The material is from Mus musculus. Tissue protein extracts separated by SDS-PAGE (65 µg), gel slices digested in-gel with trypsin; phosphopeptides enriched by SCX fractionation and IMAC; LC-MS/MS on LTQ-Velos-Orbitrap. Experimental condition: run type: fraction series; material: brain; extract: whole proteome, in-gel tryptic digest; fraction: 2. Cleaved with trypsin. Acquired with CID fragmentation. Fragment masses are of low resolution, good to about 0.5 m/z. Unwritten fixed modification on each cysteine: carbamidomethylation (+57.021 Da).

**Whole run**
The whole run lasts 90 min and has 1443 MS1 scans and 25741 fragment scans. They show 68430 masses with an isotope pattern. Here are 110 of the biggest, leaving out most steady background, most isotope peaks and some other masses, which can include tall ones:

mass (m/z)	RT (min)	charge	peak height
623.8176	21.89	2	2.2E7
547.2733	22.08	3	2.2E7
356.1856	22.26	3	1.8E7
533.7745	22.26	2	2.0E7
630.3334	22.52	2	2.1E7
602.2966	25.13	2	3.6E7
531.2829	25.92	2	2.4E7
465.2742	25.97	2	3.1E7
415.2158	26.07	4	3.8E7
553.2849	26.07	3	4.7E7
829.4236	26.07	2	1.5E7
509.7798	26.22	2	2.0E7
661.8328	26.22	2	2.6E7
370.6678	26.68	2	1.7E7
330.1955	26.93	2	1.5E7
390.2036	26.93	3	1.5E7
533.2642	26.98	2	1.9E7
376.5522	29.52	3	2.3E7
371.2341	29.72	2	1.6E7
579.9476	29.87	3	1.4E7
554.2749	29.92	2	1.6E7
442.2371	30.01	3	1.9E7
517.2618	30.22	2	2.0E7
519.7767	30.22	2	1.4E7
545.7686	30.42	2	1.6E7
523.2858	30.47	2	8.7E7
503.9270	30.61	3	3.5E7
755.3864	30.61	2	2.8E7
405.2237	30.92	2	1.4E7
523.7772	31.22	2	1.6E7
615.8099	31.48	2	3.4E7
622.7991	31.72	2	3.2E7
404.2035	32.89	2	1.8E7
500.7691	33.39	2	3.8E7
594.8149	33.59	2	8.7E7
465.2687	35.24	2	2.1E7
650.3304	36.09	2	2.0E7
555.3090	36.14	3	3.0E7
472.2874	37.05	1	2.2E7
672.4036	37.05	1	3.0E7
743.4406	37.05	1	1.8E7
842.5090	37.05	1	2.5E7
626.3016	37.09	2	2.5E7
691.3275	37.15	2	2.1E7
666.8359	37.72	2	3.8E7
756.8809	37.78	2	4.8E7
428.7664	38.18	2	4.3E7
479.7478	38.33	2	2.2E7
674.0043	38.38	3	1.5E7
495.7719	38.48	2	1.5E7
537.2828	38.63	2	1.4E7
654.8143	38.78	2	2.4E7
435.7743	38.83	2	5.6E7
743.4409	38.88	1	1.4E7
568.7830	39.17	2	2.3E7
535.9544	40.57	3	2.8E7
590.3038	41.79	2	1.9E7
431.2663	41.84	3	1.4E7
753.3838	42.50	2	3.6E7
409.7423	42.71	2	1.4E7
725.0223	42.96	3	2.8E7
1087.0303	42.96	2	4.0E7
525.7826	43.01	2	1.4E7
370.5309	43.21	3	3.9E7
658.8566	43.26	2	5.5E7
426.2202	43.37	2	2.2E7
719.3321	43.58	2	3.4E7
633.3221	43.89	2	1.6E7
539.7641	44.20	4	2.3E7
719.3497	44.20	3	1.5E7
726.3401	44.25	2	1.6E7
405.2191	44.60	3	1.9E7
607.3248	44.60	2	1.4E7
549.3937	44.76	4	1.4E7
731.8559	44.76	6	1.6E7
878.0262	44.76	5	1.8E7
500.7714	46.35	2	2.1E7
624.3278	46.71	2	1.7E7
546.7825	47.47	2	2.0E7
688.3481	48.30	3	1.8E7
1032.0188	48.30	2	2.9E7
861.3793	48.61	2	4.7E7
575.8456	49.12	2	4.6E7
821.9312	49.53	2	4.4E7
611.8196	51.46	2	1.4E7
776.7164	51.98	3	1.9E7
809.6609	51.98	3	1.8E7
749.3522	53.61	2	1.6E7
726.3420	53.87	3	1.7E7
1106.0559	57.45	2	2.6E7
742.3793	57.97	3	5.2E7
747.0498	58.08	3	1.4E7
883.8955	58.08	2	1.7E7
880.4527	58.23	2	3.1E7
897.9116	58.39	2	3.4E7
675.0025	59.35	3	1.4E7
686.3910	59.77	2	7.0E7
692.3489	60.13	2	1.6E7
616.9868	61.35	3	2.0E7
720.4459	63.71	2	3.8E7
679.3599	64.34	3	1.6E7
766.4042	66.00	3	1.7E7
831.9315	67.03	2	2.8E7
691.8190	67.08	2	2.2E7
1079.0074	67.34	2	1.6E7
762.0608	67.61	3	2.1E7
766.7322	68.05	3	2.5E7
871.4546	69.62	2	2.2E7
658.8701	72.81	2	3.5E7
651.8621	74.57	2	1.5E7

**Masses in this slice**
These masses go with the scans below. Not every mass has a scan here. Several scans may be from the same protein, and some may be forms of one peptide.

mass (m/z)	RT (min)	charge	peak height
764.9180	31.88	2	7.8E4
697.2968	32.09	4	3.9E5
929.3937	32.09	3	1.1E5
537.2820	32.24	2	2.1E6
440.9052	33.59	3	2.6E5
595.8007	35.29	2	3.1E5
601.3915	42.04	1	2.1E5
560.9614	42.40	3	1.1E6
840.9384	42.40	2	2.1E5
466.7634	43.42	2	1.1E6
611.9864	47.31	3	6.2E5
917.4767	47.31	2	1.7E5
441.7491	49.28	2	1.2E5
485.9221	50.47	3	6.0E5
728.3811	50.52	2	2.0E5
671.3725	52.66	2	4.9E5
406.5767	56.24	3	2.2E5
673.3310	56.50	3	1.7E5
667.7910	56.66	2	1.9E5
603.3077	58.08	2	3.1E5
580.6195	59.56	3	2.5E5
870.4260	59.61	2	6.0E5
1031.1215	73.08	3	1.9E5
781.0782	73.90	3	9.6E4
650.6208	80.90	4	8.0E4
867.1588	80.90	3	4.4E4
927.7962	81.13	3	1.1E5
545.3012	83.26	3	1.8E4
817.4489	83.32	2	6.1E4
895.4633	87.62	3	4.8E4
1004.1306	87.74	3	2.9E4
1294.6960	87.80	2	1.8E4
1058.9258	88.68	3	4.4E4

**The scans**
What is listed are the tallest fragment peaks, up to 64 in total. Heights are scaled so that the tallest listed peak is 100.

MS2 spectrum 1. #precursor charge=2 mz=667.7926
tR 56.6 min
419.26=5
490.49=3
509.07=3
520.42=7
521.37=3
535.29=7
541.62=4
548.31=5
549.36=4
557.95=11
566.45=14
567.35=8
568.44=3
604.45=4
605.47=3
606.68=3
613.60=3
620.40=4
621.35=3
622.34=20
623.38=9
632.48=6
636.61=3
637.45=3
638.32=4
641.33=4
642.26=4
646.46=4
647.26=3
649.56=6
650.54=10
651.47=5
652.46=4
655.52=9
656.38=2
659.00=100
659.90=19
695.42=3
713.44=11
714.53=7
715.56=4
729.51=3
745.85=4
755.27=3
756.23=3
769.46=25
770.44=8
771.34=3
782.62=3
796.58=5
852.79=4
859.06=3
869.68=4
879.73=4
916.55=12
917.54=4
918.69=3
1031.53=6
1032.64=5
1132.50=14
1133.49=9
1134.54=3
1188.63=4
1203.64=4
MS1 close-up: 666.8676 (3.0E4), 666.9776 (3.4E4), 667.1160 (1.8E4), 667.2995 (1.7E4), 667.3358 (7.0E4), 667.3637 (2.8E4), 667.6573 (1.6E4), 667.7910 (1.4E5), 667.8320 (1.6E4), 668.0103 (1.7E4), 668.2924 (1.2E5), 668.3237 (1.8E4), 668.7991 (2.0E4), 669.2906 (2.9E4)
Annotation: 419.26 -> b4, 535.29 -> y4, 548.31 -> b5-H2O, 557.95 -> y9-H2O 2+, 566.45 -> b5, 604.45 -> y5-H2O, 622.34 -> y5, 623.38 -> y5 isotope, 659.00 -> parent-H2O 2+, 695.42 -> b6-H2O, 713.44 -> b6, 769.46 -> y6, 770.44 -> y6 isotope, 916.55 -> y7, 917.54 -> y7 isotope, 1132.50 -> y9, 1133.49 -> y9 isotope, 1188.63 -> b10, 1203.64 -> y10
Candidate sequences:
1. MATDFFSCVEK (0.99)

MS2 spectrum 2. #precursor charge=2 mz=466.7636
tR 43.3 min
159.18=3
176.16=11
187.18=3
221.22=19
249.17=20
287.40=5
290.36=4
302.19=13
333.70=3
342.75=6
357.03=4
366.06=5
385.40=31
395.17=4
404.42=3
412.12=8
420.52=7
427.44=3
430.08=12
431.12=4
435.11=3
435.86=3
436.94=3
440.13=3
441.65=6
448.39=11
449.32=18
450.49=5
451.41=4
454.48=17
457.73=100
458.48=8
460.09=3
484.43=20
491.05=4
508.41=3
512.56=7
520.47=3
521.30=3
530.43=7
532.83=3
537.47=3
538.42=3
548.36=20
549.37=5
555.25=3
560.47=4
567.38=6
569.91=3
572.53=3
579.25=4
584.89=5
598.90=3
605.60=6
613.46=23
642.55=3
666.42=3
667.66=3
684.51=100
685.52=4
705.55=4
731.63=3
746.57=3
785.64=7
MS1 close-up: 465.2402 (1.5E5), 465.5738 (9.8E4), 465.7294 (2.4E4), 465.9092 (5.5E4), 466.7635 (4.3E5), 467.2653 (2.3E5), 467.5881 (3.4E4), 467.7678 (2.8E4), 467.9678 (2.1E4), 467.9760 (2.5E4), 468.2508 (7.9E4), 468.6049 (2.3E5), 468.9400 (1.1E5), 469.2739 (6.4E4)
Annotation: 221.22 -> a2, 249.17 -> b2, 302.19 -> b3-H2O, 385.40 -> y3, 449.32 -> b4, 450.49 -> b4 isotope, 457.73 -> parent-H2O 2+, 484.43 -> y4, 530.43 -> b5-H2O, 548.36 -> b5, 549.37 -> b5 isotope, 613.46 -> y5, 684.51 -> y6, 685.52 -> y6 isotope, 785.64 -> y7
Candidate sequences:
1. FTAEVPIR (0.99)

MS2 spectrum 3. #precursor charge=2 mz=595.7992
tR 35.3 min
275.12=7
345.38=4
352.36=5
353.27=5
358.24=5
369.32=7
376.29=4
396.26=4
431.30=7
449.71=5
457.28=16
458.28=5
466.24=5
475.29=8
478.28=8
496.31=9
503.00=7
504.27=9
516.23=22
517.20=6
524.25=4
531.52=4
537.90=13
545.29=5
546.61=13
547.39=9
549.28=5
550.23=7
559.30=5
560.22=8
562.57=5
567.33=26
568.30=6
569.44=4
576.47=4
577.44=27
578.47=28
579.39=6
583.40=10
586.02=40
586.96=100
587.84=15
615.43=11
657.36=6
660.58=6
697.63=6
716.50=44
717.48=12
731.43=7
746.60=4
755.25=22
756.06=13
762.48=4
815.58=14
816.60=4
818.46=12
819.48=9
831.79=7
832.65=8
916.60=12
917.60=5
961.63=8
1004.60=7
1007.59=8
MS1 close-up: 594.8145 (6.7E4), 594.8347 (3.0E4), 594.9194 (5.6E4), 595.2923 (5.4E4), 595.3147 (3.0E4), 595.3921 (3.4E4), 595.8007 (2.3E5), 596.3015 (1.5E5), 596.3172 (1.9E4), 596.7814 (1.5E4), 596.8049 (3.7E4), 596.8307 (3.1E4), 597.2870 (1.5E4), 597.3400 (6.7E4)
Annotation: 275.12 -> b2, 358.24 -> b3-H2O, 376.29 -> b3, 457.28 -> b4-H2O, 475.29 -> b4, 516.23 -> y4 or y9 2+, 559.30 -> b5-NH3, 576.47 -> b5, 586.96 -> parent-H2O 2+, 615.43 -> y5, 657.36 -> b6-H2O, 716.50 -> y6, 717.48 -> y6 isotope, 815.58 -> y7, 816.60 -> y7 isotope, 916.60 -> y8, 917.60 -> y8 isotope
Candidate sequences:
1. CNTVTVNLNR (0.99)

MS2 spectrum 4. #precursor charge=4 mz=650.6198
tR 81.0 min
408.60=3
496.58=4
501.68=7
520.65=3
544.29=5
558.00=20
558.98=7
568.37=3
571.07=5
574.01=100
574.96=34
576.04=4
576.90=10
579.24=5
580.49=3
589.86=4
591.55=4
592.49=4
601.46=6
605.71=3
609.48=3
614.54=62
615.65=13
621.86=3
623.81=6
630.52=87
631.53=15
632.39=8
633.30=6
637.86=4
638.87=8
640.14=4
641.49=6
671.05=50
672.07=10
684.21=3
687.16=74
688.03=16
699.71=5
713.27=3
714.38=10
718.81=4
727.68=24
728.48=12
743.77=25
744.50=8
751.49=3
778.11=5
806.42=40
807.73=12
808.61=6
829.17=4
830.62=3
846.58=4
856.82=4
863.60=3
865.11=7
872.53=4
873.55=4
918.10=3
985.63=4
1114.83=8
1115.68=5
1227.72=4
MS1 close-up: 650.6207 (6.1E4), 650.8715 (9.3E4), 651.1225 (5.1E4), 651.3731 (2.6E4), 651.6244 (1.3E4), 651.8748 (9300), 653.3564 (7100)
Annotation: 558.00 -> b10 2+, 574.01 -> y10 2+, 576.90 -> y15 3+, 614.54 -> b11 2+, 630.52 -> y11 2+, 671.05 -> b12 2+, 687.16 -> y12 2+, 727.68 -> b13 2+, 743.77 -> y13 2+, 807.73 -> y14 2+, 872.53 -> b8, 985.63 -> b9, 1227.72 -> b11
Candidate sequences:
1. AISNSHYVLELLLPNIHLTLPNK (0.90)

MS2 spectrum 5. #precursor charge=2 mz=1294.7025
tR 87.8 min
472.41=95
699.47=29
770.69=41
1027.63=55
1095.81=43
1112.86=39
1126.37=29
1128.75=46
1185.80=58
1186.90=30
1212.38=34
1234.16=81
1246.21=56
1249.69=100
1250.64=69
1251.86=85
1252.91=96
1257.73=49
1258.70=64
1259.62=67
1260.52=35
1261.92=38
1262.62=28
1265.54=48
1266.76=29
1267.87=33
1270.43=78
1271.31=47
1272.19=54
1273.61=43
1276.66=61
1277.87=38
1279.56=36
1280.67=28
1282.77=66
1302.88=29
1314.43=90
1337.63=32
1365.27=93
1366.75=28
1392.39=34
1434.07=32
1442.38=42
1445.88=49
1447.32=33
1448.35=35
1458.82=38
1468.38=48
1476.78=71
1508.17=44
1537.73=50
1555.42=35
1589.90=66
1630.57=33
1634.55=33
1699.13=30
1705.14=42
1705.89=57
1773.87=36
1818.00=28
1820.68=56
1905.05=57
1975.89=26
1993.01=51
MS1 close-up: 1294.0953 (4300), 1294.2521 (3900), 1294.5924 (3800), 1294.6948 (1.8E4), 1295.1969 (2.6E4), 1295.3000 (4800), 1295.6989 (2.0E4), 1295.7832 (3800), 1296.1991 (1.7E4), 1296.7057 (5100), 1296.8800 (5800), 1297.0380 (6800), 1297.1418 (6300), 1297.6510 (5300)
Annotation: 472.41 -> y4, 699.47 -> y6, 1027.63 -> y10, 1128.75 -> y11, 1185.80 -> y12, 1186.90 -> y12 isotope, 1257.73 -> b11-H2O, 1258.70 -> b11-NH3, 1476.78 -> y14, 1589.90 -> y15, 1705.89 -> b16, 1818.00 -> y17, 1905.05 -> y18
Candidate sequences:
1. LSLEQLSLDLYQGTGSLAQVPLDK (0.90)

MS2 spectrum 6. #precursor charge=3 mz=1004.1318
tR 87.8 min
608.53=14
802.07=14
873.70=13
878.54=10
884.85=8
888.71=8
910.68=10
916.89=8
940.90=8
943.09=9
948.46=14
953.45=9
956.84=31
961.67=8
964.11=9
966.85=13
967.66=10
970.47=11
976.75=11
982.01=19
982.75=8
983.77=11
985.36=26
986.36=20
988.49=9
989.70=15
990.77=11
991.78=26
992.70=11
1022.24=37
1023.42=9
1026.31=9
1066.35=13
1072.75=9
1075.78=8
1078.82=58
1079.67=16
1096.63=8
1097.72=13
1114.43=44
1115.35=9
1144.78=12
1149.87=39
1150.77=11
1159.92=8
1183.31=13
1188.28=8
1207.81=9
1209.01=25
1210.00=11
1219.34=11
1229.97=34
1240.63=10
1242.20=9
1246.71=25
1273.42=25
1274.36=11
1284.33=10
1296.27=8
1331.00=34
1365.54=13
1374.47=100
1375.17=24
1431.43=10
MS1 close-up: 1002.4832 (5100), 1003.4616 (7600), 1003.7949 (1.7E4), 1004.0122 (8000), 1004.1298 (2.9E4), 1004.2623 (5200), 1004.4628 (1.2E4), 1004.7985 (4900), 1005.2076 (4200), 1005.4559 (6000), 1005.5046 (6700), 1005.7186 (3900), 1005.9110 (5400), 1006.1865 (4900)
Annotation: 956.84 -> y17 2+, 1022.24 -> y18 2+, 1078.82 -> y19 2+, 1114.43 -> y20 2+, 1149.87 -> y21 2+, 1229.97 -> y22 2+, 1273.42 -> y23 2+, 1331.00 -> y24 2+, 1374.47 -> y25 2+
Candidate sequences:
1. TCSDSCAALMNLIQYVASYGDLHGPHK via the M+2 peak (0.45)
2. TCSDSCAALMN[+0.9840]LIQYVASYGDLHGPHK via the M+1 peak (0.30)
3. TCSDSCAALMNLIQ[+0.9840]YVASYGDLHGPHK via the M+1 peak (0.10)

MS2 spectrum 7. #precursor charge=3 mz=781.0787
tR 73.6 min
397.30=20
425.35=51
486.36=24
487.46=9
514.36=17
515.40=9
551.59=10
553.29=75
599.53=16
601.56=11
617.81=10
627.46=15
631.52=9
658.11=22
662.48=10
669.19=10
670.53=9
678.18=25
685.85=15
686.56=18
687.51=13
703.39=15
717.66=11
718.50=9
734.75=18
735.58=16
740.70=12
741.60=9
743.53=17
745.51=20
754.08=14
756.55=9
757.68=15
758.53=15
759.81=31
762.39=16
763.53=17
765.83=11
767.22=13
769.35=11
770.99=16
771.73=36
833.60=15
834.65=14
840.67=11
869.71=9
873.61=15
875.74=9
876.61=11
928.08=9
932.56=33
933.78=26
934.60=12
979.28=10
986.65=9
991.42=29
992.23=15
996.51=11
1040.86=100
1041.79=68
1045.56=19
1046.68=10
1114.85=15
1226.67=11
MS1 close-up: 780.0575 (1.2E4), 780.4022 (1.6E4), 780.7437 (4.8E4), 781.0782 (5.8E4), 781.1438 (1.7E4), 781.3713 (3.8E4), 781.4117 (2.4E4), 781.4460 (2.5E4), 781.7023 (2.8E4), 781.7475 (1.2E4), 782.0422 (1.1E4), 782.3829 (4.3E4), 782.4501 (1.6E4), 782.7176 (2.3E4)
Annotation: 486.36 -> y4, 487.46 -> y4 isotope, 599.53 -> y5, 678.18 -> y11 2+, 686.56 -> y6, 734.75 -> y12 2+, 756.55 -> b7-H2O, 833.60 -> y7, 840.67 -> y14 2+, 873.61 -> b8, 928.08 -> b16 2+, 986.65 -> b9, 991.42 -> y17 2+, 996.51 -> y8, 1040.86 -> y18 2+, 1226.67 -> y10
Candidate sequences:
1. IM[+15.9949]VDDAIVIKDDYFSLPITR via the M+1 peak (0.99)

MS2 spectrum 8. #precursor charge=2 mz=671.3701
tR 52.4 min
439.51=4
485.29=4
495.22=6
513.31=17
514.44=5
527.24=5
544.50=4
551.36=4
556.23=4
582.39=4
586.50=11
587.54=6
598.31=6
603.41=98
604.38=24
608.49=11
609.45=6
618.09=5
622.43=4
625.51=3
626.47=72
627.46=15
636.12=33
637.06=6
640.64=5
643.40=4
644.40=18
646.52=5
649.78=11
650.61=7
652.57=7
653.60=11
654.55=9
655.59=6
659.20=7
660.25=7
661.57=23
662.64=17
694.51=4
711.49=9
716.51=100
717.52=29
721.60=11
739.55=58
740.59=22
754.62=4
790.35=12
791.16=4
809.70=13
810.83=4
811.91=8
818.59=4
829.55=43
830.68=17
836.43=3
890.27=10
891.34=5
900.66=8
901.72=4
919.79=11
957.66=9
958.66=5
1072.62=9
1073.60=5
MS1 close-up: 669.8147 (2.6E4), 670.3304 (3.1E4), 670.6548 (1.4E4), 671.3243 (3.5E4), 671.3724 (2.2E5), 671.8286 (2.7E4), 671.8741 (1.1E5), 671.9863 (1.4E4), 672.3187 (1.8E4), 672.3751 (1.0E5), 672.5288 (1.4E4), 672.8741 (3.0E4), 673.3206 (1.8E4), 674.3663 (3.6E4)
Annotation: 513.31 -> b6, 514.44 -> b6 isotope, 603.41 -> y5, 604.38 -> y5 isotope, 608.49 -> b7-H2O, 626.47 -> b7, 627.46 -> b7 isotope, 711.49 -> a8, 716.51 -> y6, 717.52 -> y6 isotope, 721.60 -> b8-H2O, 739.55 -> b8, 740.59 -> b8 isotope, 818.59 -> b9-H2O, 829.55 -> y7, 830.68 -> y7 isotope, 900.66 -> y8, 901.72 -> y8 isotope, 957.66 -> y9, 958.66 -> y9 isotope, 1072.62 -> y10, 1073.60 -> y10 isotope
Candidate sequences:
1. GIVDGAILPTETR (0.99)

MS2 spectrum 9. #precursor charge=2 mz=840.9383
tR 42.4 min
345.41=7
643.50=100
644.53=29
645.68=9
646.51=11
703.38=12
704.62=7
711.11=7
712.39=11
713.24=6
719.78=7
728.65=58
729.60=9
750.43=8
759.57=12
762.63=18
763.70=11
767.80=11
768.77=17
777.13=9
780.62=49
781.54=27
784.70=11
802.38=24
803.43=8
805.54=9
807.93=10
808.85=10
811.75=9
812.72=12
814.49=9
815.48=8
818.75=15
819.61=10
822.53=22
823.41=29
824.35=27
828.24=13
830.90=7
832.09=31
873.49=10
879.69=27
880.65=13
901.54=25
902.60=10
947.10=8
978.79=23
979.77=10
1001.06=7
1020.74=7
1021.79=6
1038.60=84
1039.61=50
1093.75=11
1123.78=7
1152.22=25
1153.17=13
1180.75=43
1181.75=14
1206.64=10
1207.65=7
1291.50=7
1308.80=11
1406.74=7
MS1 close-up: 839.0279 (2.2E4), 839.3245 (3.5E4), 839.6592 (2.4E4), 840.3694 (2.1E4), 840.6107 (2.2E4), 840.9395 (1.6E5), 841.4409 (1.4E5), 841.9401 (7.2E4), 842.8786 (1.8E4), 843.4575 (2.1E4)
Annotation: 345.41 -> a4, 643.50 -> y6, 644.53 -> y6 isotope, 703.38 -> b7, 728.65 -> y13 2+, 762.63 -> y7-H2O, 763.70 -> y7-H2O isotope, 780.62 -> y7, 781.54 -> y7 isotope, 802.38 -> b8, 803.43 -> b8 isotope, 812.72 -> y15 2+, 832.09 -> parent-H2O 2+, 879.69 -> y8, 880.65 -> y8 isotope, 901.54 -> b9, 902.60 -> b9 isotope, 978.79 -> y9, 979.77 -> y9 isotope, 1020.74 -> b10-H2O, 1038.60 -> b10, 1039.61 -> b10 isotope, 1093.75 -> y10, 1180.75 -> y11, 1181.75 -> y11 isotope, 1206.64 -> b12, 1207.65 -> b12 isotope, 1308.80 -> y12, 1406.74 -> b14
Candidate sequences:
1. GPAFQSDVVHPASLQK (0.99)

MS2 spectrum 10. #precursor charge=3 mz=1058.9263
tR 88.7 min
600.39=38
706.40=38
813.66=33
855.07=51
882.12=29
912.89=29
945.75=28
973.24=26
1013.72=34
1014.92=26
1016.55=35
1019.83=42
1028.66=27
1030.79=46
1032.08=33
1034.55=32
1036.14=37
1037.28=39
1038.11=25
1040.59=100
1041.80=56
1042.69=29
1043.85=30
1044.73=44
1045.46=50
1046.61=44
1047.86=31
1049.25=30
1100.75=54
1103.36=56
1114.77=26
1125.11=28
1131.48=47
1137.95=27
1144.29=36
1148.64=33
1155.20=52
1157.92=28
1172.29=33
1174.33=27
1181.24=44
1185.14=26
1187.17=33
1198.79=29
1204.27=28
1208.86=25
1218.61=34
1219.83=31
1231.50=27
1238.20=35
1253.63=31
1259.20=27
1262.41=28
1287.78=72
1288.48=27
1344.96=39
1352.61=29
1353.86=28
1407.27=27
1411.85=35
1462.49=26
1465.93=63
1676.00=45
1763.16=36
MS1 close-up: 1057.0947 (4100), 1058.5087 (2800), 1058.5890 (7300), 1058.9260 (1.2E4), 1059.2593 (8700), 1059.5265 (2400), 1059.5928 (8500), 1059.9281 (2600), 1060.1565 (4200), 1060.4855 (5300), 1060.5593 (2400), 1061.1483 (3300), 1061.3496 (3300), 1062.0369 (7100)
Annotation: 600.39 -> y5, 813.66 -> y7, 855.07 -> y16 2+, 882.12 -> b17 2+, 912.89 -> y17 2+, 1013.72 -> y9, 1028.66 -> y19-H2O 2+, 1030.79 -> b20 2+, 1100.75 -> b11, 1114.77 -> y10, 1125.11 -> b22 2+, 1181.24 -> b23 2+, 1187.17 -> y22 2+, 1238.20 -> b24 2+, 1287.78 -> b25 2+, 1344.96 -> b26 2+, 1411.85 -> y13, 1465.93 -> b14, 1676.00 -> b16, 1763.16 -> b17
Candidate sequences:
1. LALGIFSVSVLHIDPLSPAETSLNVNPLTR via the M+1 peak (0.90)

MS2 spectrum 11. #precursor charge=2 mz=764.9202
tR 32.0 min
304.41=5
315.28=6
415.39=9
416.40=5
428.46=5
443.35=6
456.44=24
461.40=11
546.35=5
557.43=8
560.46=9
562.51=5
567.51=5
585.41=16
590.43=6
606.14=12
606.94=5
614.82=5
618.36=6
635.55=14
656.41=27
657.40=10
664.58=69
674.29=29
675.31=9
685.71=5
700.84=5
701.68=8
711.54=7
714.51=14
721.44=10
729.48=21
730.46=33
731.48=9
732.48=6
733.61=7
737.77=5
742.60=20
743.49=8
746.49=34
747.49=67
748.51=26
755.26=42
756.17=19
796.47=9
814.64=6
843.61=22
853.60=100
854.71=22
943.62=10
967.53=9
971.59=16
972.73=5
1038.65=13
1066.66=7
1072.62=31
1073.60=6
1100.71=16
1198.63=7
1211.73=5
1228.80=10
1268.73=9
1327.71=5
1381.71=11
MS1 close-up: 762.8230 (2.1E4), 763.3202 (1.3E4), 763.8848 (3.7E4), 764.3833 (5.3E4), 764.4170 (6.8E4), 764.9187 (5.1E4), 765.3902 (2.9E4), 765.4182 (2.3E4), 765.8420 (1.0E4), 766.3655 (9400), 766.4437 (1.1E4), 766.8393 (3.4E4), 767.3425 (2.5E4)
Annotation: 428.46 -> b4, 456.44 -> y4, 557.43 -> b5, 567.51 -> y5-H2O, 585.41 -> y5, 606.14 -> y10-H2O 2+, 614.82 -> y10 2+, 664.58 -> y11 2+, 714.51 -> y6, 755.26 -> parent-H2O 2+, 796.47 -> b7-H2O, 814.64 -> b7, 843.61 -> y7, 943.62 -> b8, 971.59 -> y8, 972.73 -> y8 isotope, 1072.62 -> b9, 1073.60 -> b9 isotope, 1100.71 -> y9, 1211.73 -> y10-NH3, 1228.80 -> y10, 1268.73 -> b11, 1327.71 -> y11, 1381.71 -> b12
Candidate sequences:
1. TVVQEKEEEPVIK via the M+1 peak (0.99)

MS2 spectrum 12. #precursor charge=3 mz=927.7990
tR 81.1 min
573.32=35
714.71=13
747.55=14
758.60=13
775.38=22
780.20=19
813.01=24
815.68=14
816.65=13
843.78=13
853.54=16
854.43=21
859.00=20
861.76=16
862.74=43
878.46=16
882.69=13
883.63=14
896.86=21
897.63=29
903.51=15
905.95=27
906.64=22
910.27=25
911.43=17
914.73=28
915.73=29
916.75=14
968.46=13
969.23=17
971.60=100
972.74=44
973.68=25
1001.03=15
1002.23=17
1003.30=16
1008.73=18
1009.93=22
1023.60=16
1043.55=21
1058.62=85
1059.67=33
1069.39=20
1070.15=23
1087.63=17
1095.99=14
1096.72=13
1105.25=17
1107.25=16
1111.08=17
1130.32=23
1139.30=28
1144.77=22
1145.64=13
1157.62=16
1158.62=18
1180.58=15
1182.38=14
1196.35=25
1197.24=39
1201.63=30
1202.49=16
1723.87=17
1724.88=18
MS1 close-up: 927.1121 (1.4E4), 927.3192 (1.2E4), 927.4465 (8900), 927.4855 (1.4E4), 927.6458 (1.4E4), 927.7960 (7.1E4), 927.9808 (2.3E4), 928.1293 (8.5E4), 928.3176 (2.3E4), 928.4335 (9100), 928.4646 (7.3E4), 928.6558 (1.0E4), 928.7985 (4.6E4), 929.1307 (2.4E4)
Annotation: 573.32 -> b5 or y5, 747.55 -> b14 2+, 813.01 -> b15 2+, 853.54 -> b16-H2O 2+, 862.74 -> b16 2+, 905.95 -> b17 2+, 971.60 -> y9, 972.74 -> y9 isotope, 1043.55 -> b10, 1058.62 -> y10, 1059.67 -> y10 isotope, 1105.25 -> y21 2+ or b21 2+, 1157.62 -> y11, 1196.35 -> b23-H2O 2+, 1723.87 -> b16, 1724.88 -> b16 isotope
Candidate sequences:
1. MVQTIQAAAETAYDMVSPSTLSIEPK (0.90)

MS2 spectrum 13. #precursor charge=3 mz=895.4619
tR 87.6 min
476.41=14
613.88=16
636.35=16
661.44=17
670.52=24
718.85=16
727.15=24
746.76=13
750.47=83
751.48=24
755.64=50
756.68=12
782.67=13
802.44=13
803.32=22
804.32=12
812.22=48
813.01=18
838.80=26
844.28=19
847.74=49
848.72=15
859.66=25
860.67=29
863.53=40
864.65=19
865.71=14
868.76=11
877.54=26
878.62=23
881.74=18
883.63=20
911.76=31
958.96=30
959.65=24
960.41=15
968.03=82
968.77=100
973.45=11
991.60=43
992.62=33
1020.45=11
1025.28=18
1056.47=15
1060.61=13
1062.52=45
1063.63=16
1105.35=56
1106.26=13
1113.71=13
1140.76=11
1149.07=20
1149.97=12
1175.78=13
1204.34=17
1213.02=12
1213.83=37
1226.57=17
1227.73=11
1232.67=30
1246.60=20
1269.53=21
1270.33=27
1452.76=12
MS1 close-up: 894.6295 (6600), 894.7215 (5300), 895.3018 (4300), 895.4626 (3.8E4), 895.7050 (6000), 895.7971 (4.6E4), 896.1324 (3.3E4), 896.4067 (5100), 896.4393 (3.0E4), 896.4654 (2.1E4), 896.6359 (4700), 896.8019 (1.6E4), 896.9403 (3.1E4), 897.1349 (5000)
Annotation: 476.41 -> y4, 613.88 -> b12 2+, 636.35 -> y5, 661.44 -> b13-H2O 2+, 670.52 -> b13 2+, 727.15 -> b14 2+, 750.47 -> y6, 751.48 -> y6 isotope, 755.64 -> b15 2+, 812.22 -> b16 2+, 847.74 -> b17 2+, 863.53 -> y7, 864.65 -> y7 isotope, 911.76 -> b18 2+, 968.03 -> b19 2+, 991.60 -> y8, 992.62 -> y8 isotope, 1025.28 -> b20 2+, 1056.47 -> b10, 1062.52 -> y9, 1063.63 -> y9 isotope, 1105.35 -> b21 2+, 1113.71 -> b11, 1175.78 -> y10, 1204.34 -> b23-H2O 2+, 1226.57 -> b12, 1227.73 -> b12 isotope, 1232.67 -> y11, 1452.76 -> b14
Candidate sequences:
1. HVSM[+15.9949]DQGTLAGILIGLAQLNCSELK (0.99)

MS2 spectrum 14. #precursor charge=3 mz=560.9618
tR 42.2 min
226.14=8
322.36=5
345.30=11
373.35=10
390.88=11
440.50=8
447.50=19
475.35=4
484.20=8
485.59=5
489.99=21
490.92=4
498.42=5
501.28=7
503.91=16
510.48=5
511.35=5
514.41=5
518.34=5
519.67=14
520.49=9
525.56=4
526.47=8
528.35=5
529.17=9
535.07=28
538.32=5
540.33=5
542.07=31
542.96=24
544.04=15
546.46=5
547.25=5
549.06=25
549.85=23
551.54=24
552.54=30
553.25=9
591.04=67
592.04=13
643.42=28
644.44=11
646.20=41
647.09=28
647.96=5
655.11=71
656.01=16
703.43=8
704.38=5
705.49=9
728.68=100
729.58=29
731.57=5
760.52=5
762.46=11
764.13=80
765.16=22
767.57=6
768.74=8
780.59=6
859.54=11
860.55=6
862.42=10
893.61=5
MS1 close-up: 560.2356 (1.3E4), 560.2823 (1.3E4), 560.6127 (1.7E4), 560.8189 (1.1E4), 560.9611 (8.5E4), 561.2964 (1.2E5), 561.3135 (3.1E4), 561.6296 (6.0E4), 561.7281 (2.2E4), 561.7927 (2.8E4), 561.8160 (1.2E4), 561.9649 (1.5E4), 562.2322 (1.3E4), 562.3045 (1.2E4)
Same neutral mass as scan 9, at another charge and at about the same time. Shared peaks include scan 9's b7, y6, y7 and y13 2+.
Annotation: 226.14 -> b3, 322.36 -> y6 2+, 373.35 -> b4, 390.88 -> y7 2+, 440.50 -> y8 2+, 475.35 -> y4, 484.20 -> b5-NH3, 489.99 -> y9 2+, 501.28 -> b5, 519.67 -> b10 2+, 528.35 -> y5-H2O, 542.07 -> y15 3+, 546.46 -> y5, 547.25 -> y10 2+, 591.04 -> y11 2+, 643.42 -> y6, 644.44 -> y6 isotope, 655.11 -> y12 2+, 703.43 -> b7, 728.68 -> y13 2+, 762.46 -> y7-H2O, 764.13 -> y14 2+, 780.59 -> y7
Candidate sequences:
1. GPAFQSDVVHPASLQK (0.99)

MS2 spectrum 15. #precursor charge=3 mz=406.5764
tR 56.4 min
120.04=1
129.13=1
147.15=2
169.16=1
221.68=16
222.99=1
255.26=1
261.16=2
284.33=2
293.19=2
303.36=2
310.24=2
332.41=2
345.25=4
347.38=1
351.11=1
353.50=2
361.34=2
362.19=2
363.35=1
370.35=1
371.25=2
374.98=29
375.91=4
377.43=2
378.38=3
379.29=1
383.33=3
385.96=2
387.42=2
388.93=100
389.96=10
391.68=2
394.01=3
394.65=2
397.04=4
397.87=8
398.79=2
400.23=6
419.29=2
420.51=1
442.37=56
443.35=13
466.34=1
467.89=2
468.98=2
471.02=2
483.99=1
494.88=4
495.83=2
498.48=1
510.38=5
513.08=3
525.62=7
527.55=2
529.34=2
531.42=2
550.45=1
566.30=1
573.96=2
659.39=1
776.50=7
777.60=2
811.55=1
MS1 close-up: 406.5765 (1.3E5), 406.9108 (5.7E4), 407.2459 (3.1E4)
Annotation: 221.68 -> y4 2+, 332.41 -> b6 2+, 345.25 -> y3, 388.93 -> b7 2+, 400.23 -> y7 2+, 442.37 -> y4, 443.35 -> y4 isotope, 525.62 -> y9 2+, 776.50 -> b7, 777.60 -> b7 isotope
Candidate sequences:
1. APLHFPIPAVR (0.99)

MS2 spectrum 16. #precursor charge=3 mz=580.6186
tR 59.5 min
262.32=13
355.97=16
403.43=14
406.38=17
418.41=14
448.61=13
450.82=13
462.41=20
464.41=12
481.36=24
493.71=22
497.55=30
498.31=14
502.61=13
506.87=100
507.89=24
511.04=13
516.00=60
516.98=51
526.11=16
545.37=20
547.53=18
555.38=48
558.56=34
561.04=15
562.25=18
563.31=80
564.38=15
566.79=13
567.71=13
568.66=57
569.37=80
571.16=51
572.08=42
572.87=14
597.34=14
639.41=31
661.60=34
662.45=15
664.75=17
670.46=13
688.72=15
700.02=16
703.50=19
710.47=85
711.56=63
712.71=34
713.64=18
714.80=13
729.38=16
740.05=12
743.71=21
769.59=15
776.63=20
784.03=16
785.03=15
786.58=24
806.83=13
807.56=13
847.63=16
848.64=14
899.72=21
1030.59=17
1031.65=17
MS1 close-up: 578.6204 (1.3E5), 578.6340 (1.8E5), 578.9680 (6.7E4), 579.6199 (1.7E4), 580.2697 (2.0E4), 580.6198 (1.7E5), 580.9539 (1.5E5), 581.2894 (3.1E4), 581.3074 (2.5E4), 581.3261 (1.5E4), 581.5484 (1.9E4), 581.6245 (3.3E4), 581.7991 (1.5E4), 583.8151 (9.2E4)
Annotation: 418.41 -> y4, 506.87 -> b10-H2O 2+, 516.00 -> b10 2+, 562.25 -> y10 2+, 597.34 -> b11 2+, 661.60 -> b12 2+ or y12-H2O 2+, 670.46 -> y12 2+, 703.50 -> b13-H2O 2+, 710.47 -> y6, 1030.59 -> b10
Candidate sequences:
1. EGITDTAQTIYETAAR (0.95)

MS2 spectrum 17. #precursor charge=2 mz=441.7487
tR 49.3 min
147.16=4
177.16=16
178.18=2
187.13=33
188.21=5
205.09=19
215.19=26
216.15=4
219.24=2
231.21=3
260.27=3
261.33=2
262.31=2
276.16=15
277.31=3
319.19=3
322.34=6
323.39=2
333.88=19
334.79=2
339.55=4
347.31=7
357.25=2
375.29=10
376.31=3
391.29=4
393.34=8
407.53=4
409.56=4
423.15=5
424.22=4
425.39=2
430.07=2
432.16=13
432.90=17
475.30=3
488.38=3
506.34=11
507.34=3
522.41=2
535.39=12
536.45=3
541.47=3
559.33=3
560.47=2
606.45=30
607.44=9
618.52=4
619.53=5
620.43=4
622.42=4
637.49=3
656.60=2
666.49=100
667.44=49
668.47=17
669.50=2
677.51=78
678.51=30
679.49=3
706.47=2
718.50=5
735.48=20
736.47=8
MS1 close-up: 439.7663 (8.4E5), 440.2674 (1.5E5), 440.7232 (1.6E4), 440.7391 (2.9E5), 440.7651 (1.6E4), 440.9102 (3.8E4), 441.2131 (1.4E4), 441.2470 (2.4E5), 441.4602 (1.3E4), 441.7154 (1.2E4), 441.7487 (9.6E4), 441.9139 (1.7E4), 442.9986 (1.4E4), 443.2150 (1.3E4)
Annotation: -
Candidate sequences: unassigned

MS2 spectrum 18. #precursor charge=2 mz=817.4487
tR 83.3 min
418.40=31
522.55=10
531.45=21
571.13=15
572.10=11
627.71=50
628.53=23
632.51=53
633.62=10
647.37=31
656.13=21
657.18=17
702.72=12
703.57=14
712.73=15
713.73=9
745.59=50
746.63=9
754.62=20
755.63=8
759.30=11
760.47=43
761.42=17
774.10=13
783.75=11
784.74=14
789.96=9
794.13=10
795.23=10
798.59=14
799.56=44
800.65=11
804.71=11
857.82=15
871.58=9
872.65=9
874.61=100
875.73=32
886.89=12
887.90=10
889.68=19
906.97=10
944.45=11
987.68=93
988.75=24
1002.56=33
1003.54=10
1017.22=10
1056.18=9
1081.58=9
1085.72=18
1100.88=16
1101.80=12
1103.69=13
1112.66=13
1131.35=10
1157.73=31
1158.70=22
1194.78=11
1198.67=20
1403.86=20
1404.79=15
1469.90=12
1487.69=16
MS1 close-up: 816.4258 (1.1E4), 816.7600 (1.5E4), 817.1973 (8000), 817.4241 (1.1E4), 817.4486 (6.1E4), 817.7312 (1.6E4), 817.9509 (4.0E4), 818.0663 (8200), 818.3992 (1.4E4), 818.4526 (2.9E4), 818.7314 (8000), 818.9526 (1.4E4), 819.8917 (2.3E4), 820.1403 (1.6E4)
Annotation: 418.40 -> y4, 531.45 -> y5, 632.51 -> y6, 633.62 -> y6 isotope, 647.37 -> b6, 702.72 -> y13 2+, 745.59 -> y7, 746.63 -> y7 isotope, 760.47 -> b7, 761.42 -> b7 isotope, 871.58 -> b8-H2O, 874.61 -> y8, 875.73 -> y8 isotope, 987.68 -> y9, 988.75 -> y9 isotope, 1002.56 -> b9, 1003.54 -> b9 isotope, 1100.88 -> y10, 1101.80 -> y10 isotope, 1103.69 -> b10, 1157.73 -> y11, 1158.70 -> y11 isotope, 1198.67 -> b11-H2O, 1403.86 -> y13, 1404.79 -> y13 isotope, 1469.90 -> b14-H2O
Candidate sequences:
1. VMDMGLLELTITAVK (0.99)

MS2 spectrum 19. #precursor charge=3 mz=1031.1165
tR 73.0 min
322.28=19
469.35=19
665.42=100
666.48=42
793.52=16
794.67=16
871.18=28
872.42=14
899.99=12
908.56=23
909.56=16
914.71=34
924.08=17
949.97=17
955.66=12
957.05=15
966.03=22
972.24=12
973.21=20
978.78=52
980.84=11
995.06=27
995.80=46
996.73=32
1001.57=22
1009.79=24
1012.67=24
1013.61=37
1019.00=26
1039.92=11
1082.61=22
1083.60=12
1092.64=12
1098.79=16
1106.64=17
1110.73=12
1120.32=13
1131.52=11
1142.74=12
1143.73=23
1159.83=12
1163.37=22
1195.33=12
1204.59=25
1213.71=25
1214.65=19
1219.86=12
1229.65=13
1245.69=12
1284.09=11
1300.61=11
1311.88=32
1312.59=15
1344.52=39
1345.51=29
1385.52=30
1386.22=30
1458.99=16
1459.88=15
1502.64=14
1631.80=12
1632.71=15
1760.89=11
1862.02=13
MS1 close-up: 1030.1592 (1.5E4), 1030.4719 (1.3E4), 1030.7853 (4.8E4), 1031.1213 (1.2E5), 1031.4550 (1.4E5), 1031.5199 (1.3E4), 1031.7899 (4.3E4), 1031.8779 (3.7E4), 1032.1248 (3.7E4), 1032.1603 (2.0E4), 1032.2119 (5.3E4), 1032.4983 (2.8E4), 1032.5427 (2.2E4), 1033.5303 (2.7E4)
Annotation: 322.28 -> y2, 469.35 -> y3, 665.42 -> y5, 666.48 -> y5 isotope, 793.52 -> y6, 908.56 -> y7, 909.56 -> y7 isotope, 914.71 -> y16-H2O 2+, 966.03 -> b20-H2O 2+, 972.24 -> y17-H2O 2+, 980.84 -> y17 2+, 995.80 -> y8, 996.73 -> y8 isotope, 1001.57 -> b11, 1142.74 -> y9, 1195.33 -> y21 2+, 1204.59 -> b24-H2O 2+, 1213.71 -> b24 2+, 1229.65 -> y10, 1245.69 -> b13, 1311.88 -> b26 2+, 1312.59 -> y11-H2O, 1344.52 -> b14, 1345.51 -> b14 isotope, 1385.52 -> b27 2+, 1458.99 -> b28 2+, 1502.64 -> b16, 1631.80 -> b17, 1632.71 -> b17 isotope, 1760.89 -> b18
Candidate sequences:
1. ANSAEGGN[+0.9840]GLEEDVSAEETSFSDQPVFFR via the M+1 peak (0.70)
2. AN[+0.9840]SAEGGNGLEEDVSAEETSFSDQPVFFR via the M+1 peak (0.15)

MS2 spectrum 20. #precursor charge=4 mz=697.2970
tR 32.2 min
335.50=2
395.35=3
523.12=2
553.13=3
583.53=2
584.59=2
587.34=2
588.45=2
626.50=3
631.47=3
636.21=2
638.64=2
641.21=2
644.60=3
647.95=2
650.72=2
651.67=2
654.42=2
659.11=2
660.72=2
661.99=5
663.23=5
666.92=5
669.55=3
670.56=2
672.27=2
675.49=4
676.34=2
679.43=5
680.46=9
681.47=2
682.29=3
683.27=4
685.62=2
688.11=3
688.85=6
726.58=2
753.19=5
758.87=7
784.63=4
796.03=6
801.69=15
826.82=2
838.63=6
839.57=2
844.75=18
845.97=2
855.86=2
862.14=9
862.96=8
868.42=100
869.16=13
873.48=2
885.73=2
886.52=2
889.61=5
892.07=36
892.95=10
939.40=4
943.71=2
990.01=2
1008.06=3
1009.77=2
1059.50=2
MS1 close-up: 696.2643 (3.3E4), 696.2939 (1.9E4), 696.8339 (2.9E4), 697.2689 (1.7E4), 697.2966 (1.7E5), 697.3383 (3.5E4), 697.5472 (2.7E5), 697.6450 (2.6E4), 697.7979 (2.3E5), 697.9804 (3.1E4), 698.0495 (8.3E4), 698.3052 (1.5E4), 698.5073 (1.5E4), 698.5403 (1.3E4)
Annotation: 669.55 -> y7, 801.69 -> y21 3+, 844.75 -> y22 3+, 862.14 -> y23-H2O 3+, 868.42 -> y23 3+, 886.52 -> y16 2+, 892.07 -> y24 3+, 1008.06 -> y18 2+
Candidate sequences:
1. IAAEEEEENDGHYQEEEDGGAHSLK (0.98)

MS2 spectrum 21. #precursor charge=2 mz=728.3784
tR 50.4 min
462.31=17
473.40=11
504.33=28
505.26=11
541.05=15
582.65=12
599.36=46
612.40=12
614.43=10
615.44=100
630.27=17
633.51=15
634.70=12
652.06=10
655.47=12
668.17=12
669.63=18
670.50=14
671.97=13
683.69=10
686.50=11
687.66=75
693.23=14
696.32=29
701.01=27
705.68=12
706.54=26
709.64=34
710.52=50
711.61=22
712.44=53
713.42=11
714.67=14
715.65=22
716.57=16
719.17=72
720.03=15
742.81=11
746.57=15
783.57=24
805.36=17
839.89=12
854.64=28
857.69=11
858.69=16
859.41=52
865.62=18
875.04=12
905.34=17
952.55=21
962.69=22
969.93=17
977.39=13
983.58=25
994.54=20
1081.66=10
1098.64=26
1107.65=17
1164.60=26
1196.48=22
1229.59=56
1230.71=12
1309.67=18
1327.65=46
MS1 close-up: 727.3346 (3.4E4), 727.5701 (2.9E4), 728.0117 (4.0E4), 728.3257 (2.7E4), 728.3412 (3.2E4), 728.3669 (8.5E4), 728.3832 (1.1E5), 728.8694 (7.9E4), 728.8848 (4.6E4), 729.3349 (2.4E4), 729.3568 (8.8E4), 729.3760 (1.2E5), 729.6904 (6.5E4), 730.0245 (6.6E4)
Annotation: 462.31 -> y4, 473.40 -> b4, 599.36 -> y5, 615.44 -> y11 2+, 671.97 -> y12 2+, 712.44 -> y6, 713.42 -> y6 isotope, 719.17 -> parent-H2O 2+, 783.57 -> y7, 854.64 -> y8, 983.58 -> y9, 994.54 -> b9, 1098.64 -> y10, 1107.65 -> b10, 1229.59 -> y11, 1230.71 -> y11 isotope, 1309.67 -> b12
Candidate sequences:
1. IIMDEAALHLSDK (0.99)

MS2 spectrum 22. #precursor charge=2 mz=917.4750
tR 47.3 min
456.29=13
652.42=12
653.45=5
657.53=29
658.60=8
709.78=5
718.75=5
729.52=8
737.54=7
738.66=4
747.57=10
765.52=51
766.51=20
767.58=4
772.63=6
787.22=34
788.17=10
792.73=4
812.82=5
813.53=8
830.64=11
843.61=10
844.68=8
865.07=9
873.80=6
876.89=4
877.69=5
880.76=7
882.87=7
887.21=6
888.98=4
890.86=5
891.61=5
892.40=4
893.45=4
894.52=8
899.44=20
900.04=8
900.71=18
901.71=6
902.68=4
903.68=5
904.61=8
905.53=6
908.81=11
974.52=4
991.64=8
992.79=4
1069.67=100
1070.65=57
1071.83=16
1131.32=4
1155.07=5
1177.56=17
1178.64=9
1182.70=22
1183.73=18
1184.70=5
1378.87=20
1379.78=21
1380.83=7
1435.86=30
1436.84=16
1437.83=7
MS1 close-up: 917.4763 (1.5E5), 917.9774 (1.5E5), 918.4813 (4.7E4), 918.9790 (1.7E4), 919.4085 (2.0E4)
Annotation: 456.29 -> b5, 652.42 -> b7, 653.45 -> b7 isotope, 657.53 -> y5, 658.60 -> y5 isotope, 737.54 -> a8, 747.57 -> b8-H2O, 765.52 -> b8, 766.51 -> b8 isotope, 772.63 -> y6, 787.22 -> y14 2+, 830.64 -> y15 2+ or b16 2+, 843.61 -> y7, 865.07 -> y16-H2O 2+, 908.81 -> parent-H2O 2+, 991.64 -> b10, 992.79 -> b10 isotope, 1069.67 -> y9, 1070.65 -> y9 isotope, 1177.56 -> b12, 1178.64 -> b12 isotope, 1182.70 -> y10, 1183.73 -> y10 isotope, 1378.87 -> y12, 1379.78 -> y12 isotope, 1435.86 -> y13, 1436.84 -> y13 isotope
Candidate sequences:
1. SSSHGPVLPEADQQILR (0.99)

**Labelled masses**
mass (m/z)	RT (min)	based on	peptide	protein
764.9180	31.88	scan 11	TVVQEKEEEPVIK via the M+1 peak	Atg2b
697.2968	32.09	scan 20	IAAEEEEENDGHYQEEEDGGAHSLK	Atg2b
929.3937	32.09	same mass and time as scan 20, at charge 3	IAAEEEEENDGHYQEEEDGGAHSLK	Atg2b
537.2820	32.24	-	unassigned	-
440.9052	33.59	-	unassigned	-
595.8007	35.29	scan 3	CNTVTVNLNR	Atg2b
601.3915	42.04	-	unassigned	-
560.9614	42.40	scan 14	GPAFQSDVVHPASLQK	Atg2b
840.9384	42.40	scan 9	GPAFQSDVVHPASLQK	Atg2b
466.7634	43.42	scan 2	FTAEVPIR	Atg2b
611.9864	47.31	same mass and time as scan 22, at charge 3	SSSHGPVLPEADQQILR	Atg2b
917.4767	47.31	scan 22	SSSHGPVLPEADQQILR	Atg2b
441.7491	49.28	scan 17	unassigned	-
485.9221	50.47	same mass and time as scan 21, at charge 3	IIMDEAALHLSDK	Atg2b
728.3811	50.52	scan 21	IIMDEAALHLSDK	Atg2b
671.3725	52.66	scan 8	GIVDGAILPTETR	Atg2b
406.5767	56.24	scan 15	APLHFPIPAVR	Atg2b
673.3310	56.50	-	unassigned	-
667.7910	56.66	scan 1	MATDFFSCVEK	Atg2b
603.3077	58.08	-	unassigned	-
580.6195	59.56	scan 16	EGITDTAQTIYETAAR	Atg2b
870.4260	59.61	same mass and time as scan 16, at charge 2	EGITDTAQTIYETAAR	Atg2b
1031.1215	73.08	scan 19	ANSAEGGN[+0.9840]GLEEDVSAEETSFSDQPVFFR via the M+1 peak (uncertain)	Atg2b
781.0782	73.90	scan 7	IM[+15.9949]VDDAIVIKDDYFSLPITR via the M+1 peak	Atg2b
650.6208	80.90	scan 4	AISNSHYVLELLLPNIHLTLPNK	Atg2b
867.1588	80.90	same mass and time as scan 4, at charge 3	AISNSHYVLELLLPNIHLTLPNK	Atg2b
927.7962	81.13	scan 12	MVQTIQAAAETAYDMVSPSTLSIEPK	Atg2b
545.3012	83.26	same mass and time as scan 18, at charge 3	VMDMGLLELTITAVK	Atg2b
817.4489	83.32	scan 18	VMDMGLLELTITAVK	Atg2b
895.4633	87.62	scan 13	HVSM[+15.9949]DQGTLAGILIGLAQLNCSELK	Atg2b
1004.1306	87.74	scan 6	TCSDSCAALMNLIQYVASYGDLHGPHK via the M+2 peak (uncertain)	Atg2b
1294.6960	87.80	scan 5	LSLEQLSLDLYQGTGSLAQVPLDK	Atg2b
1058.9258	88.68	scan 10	LALGIFSVSVLHIDPLSPAETSLNVNPLTR via the M+1 peak	Atg2b

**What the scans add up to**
- Scans 1, 2, 3, 4, 5, 6, 7, 8, 9, 10, 11, 12, 13, 14, 15, 16, 18, 19, 20, 21 and 22: 20 peptides of Autophagy-related protein 2 homolog B (Atg2b, Q80XK6). These scans cover residues 30-53, 472-487, 508-548, 863-887, 928-950, 1120-1132, 1281-1303, 1308-1322, 1347-1373, 1393-1409, 1498-1530, 1536-1546, 1778-1806, 1810-1817, 1824-1848, 1944-1969 and 1999-2014 of its 2075 residues.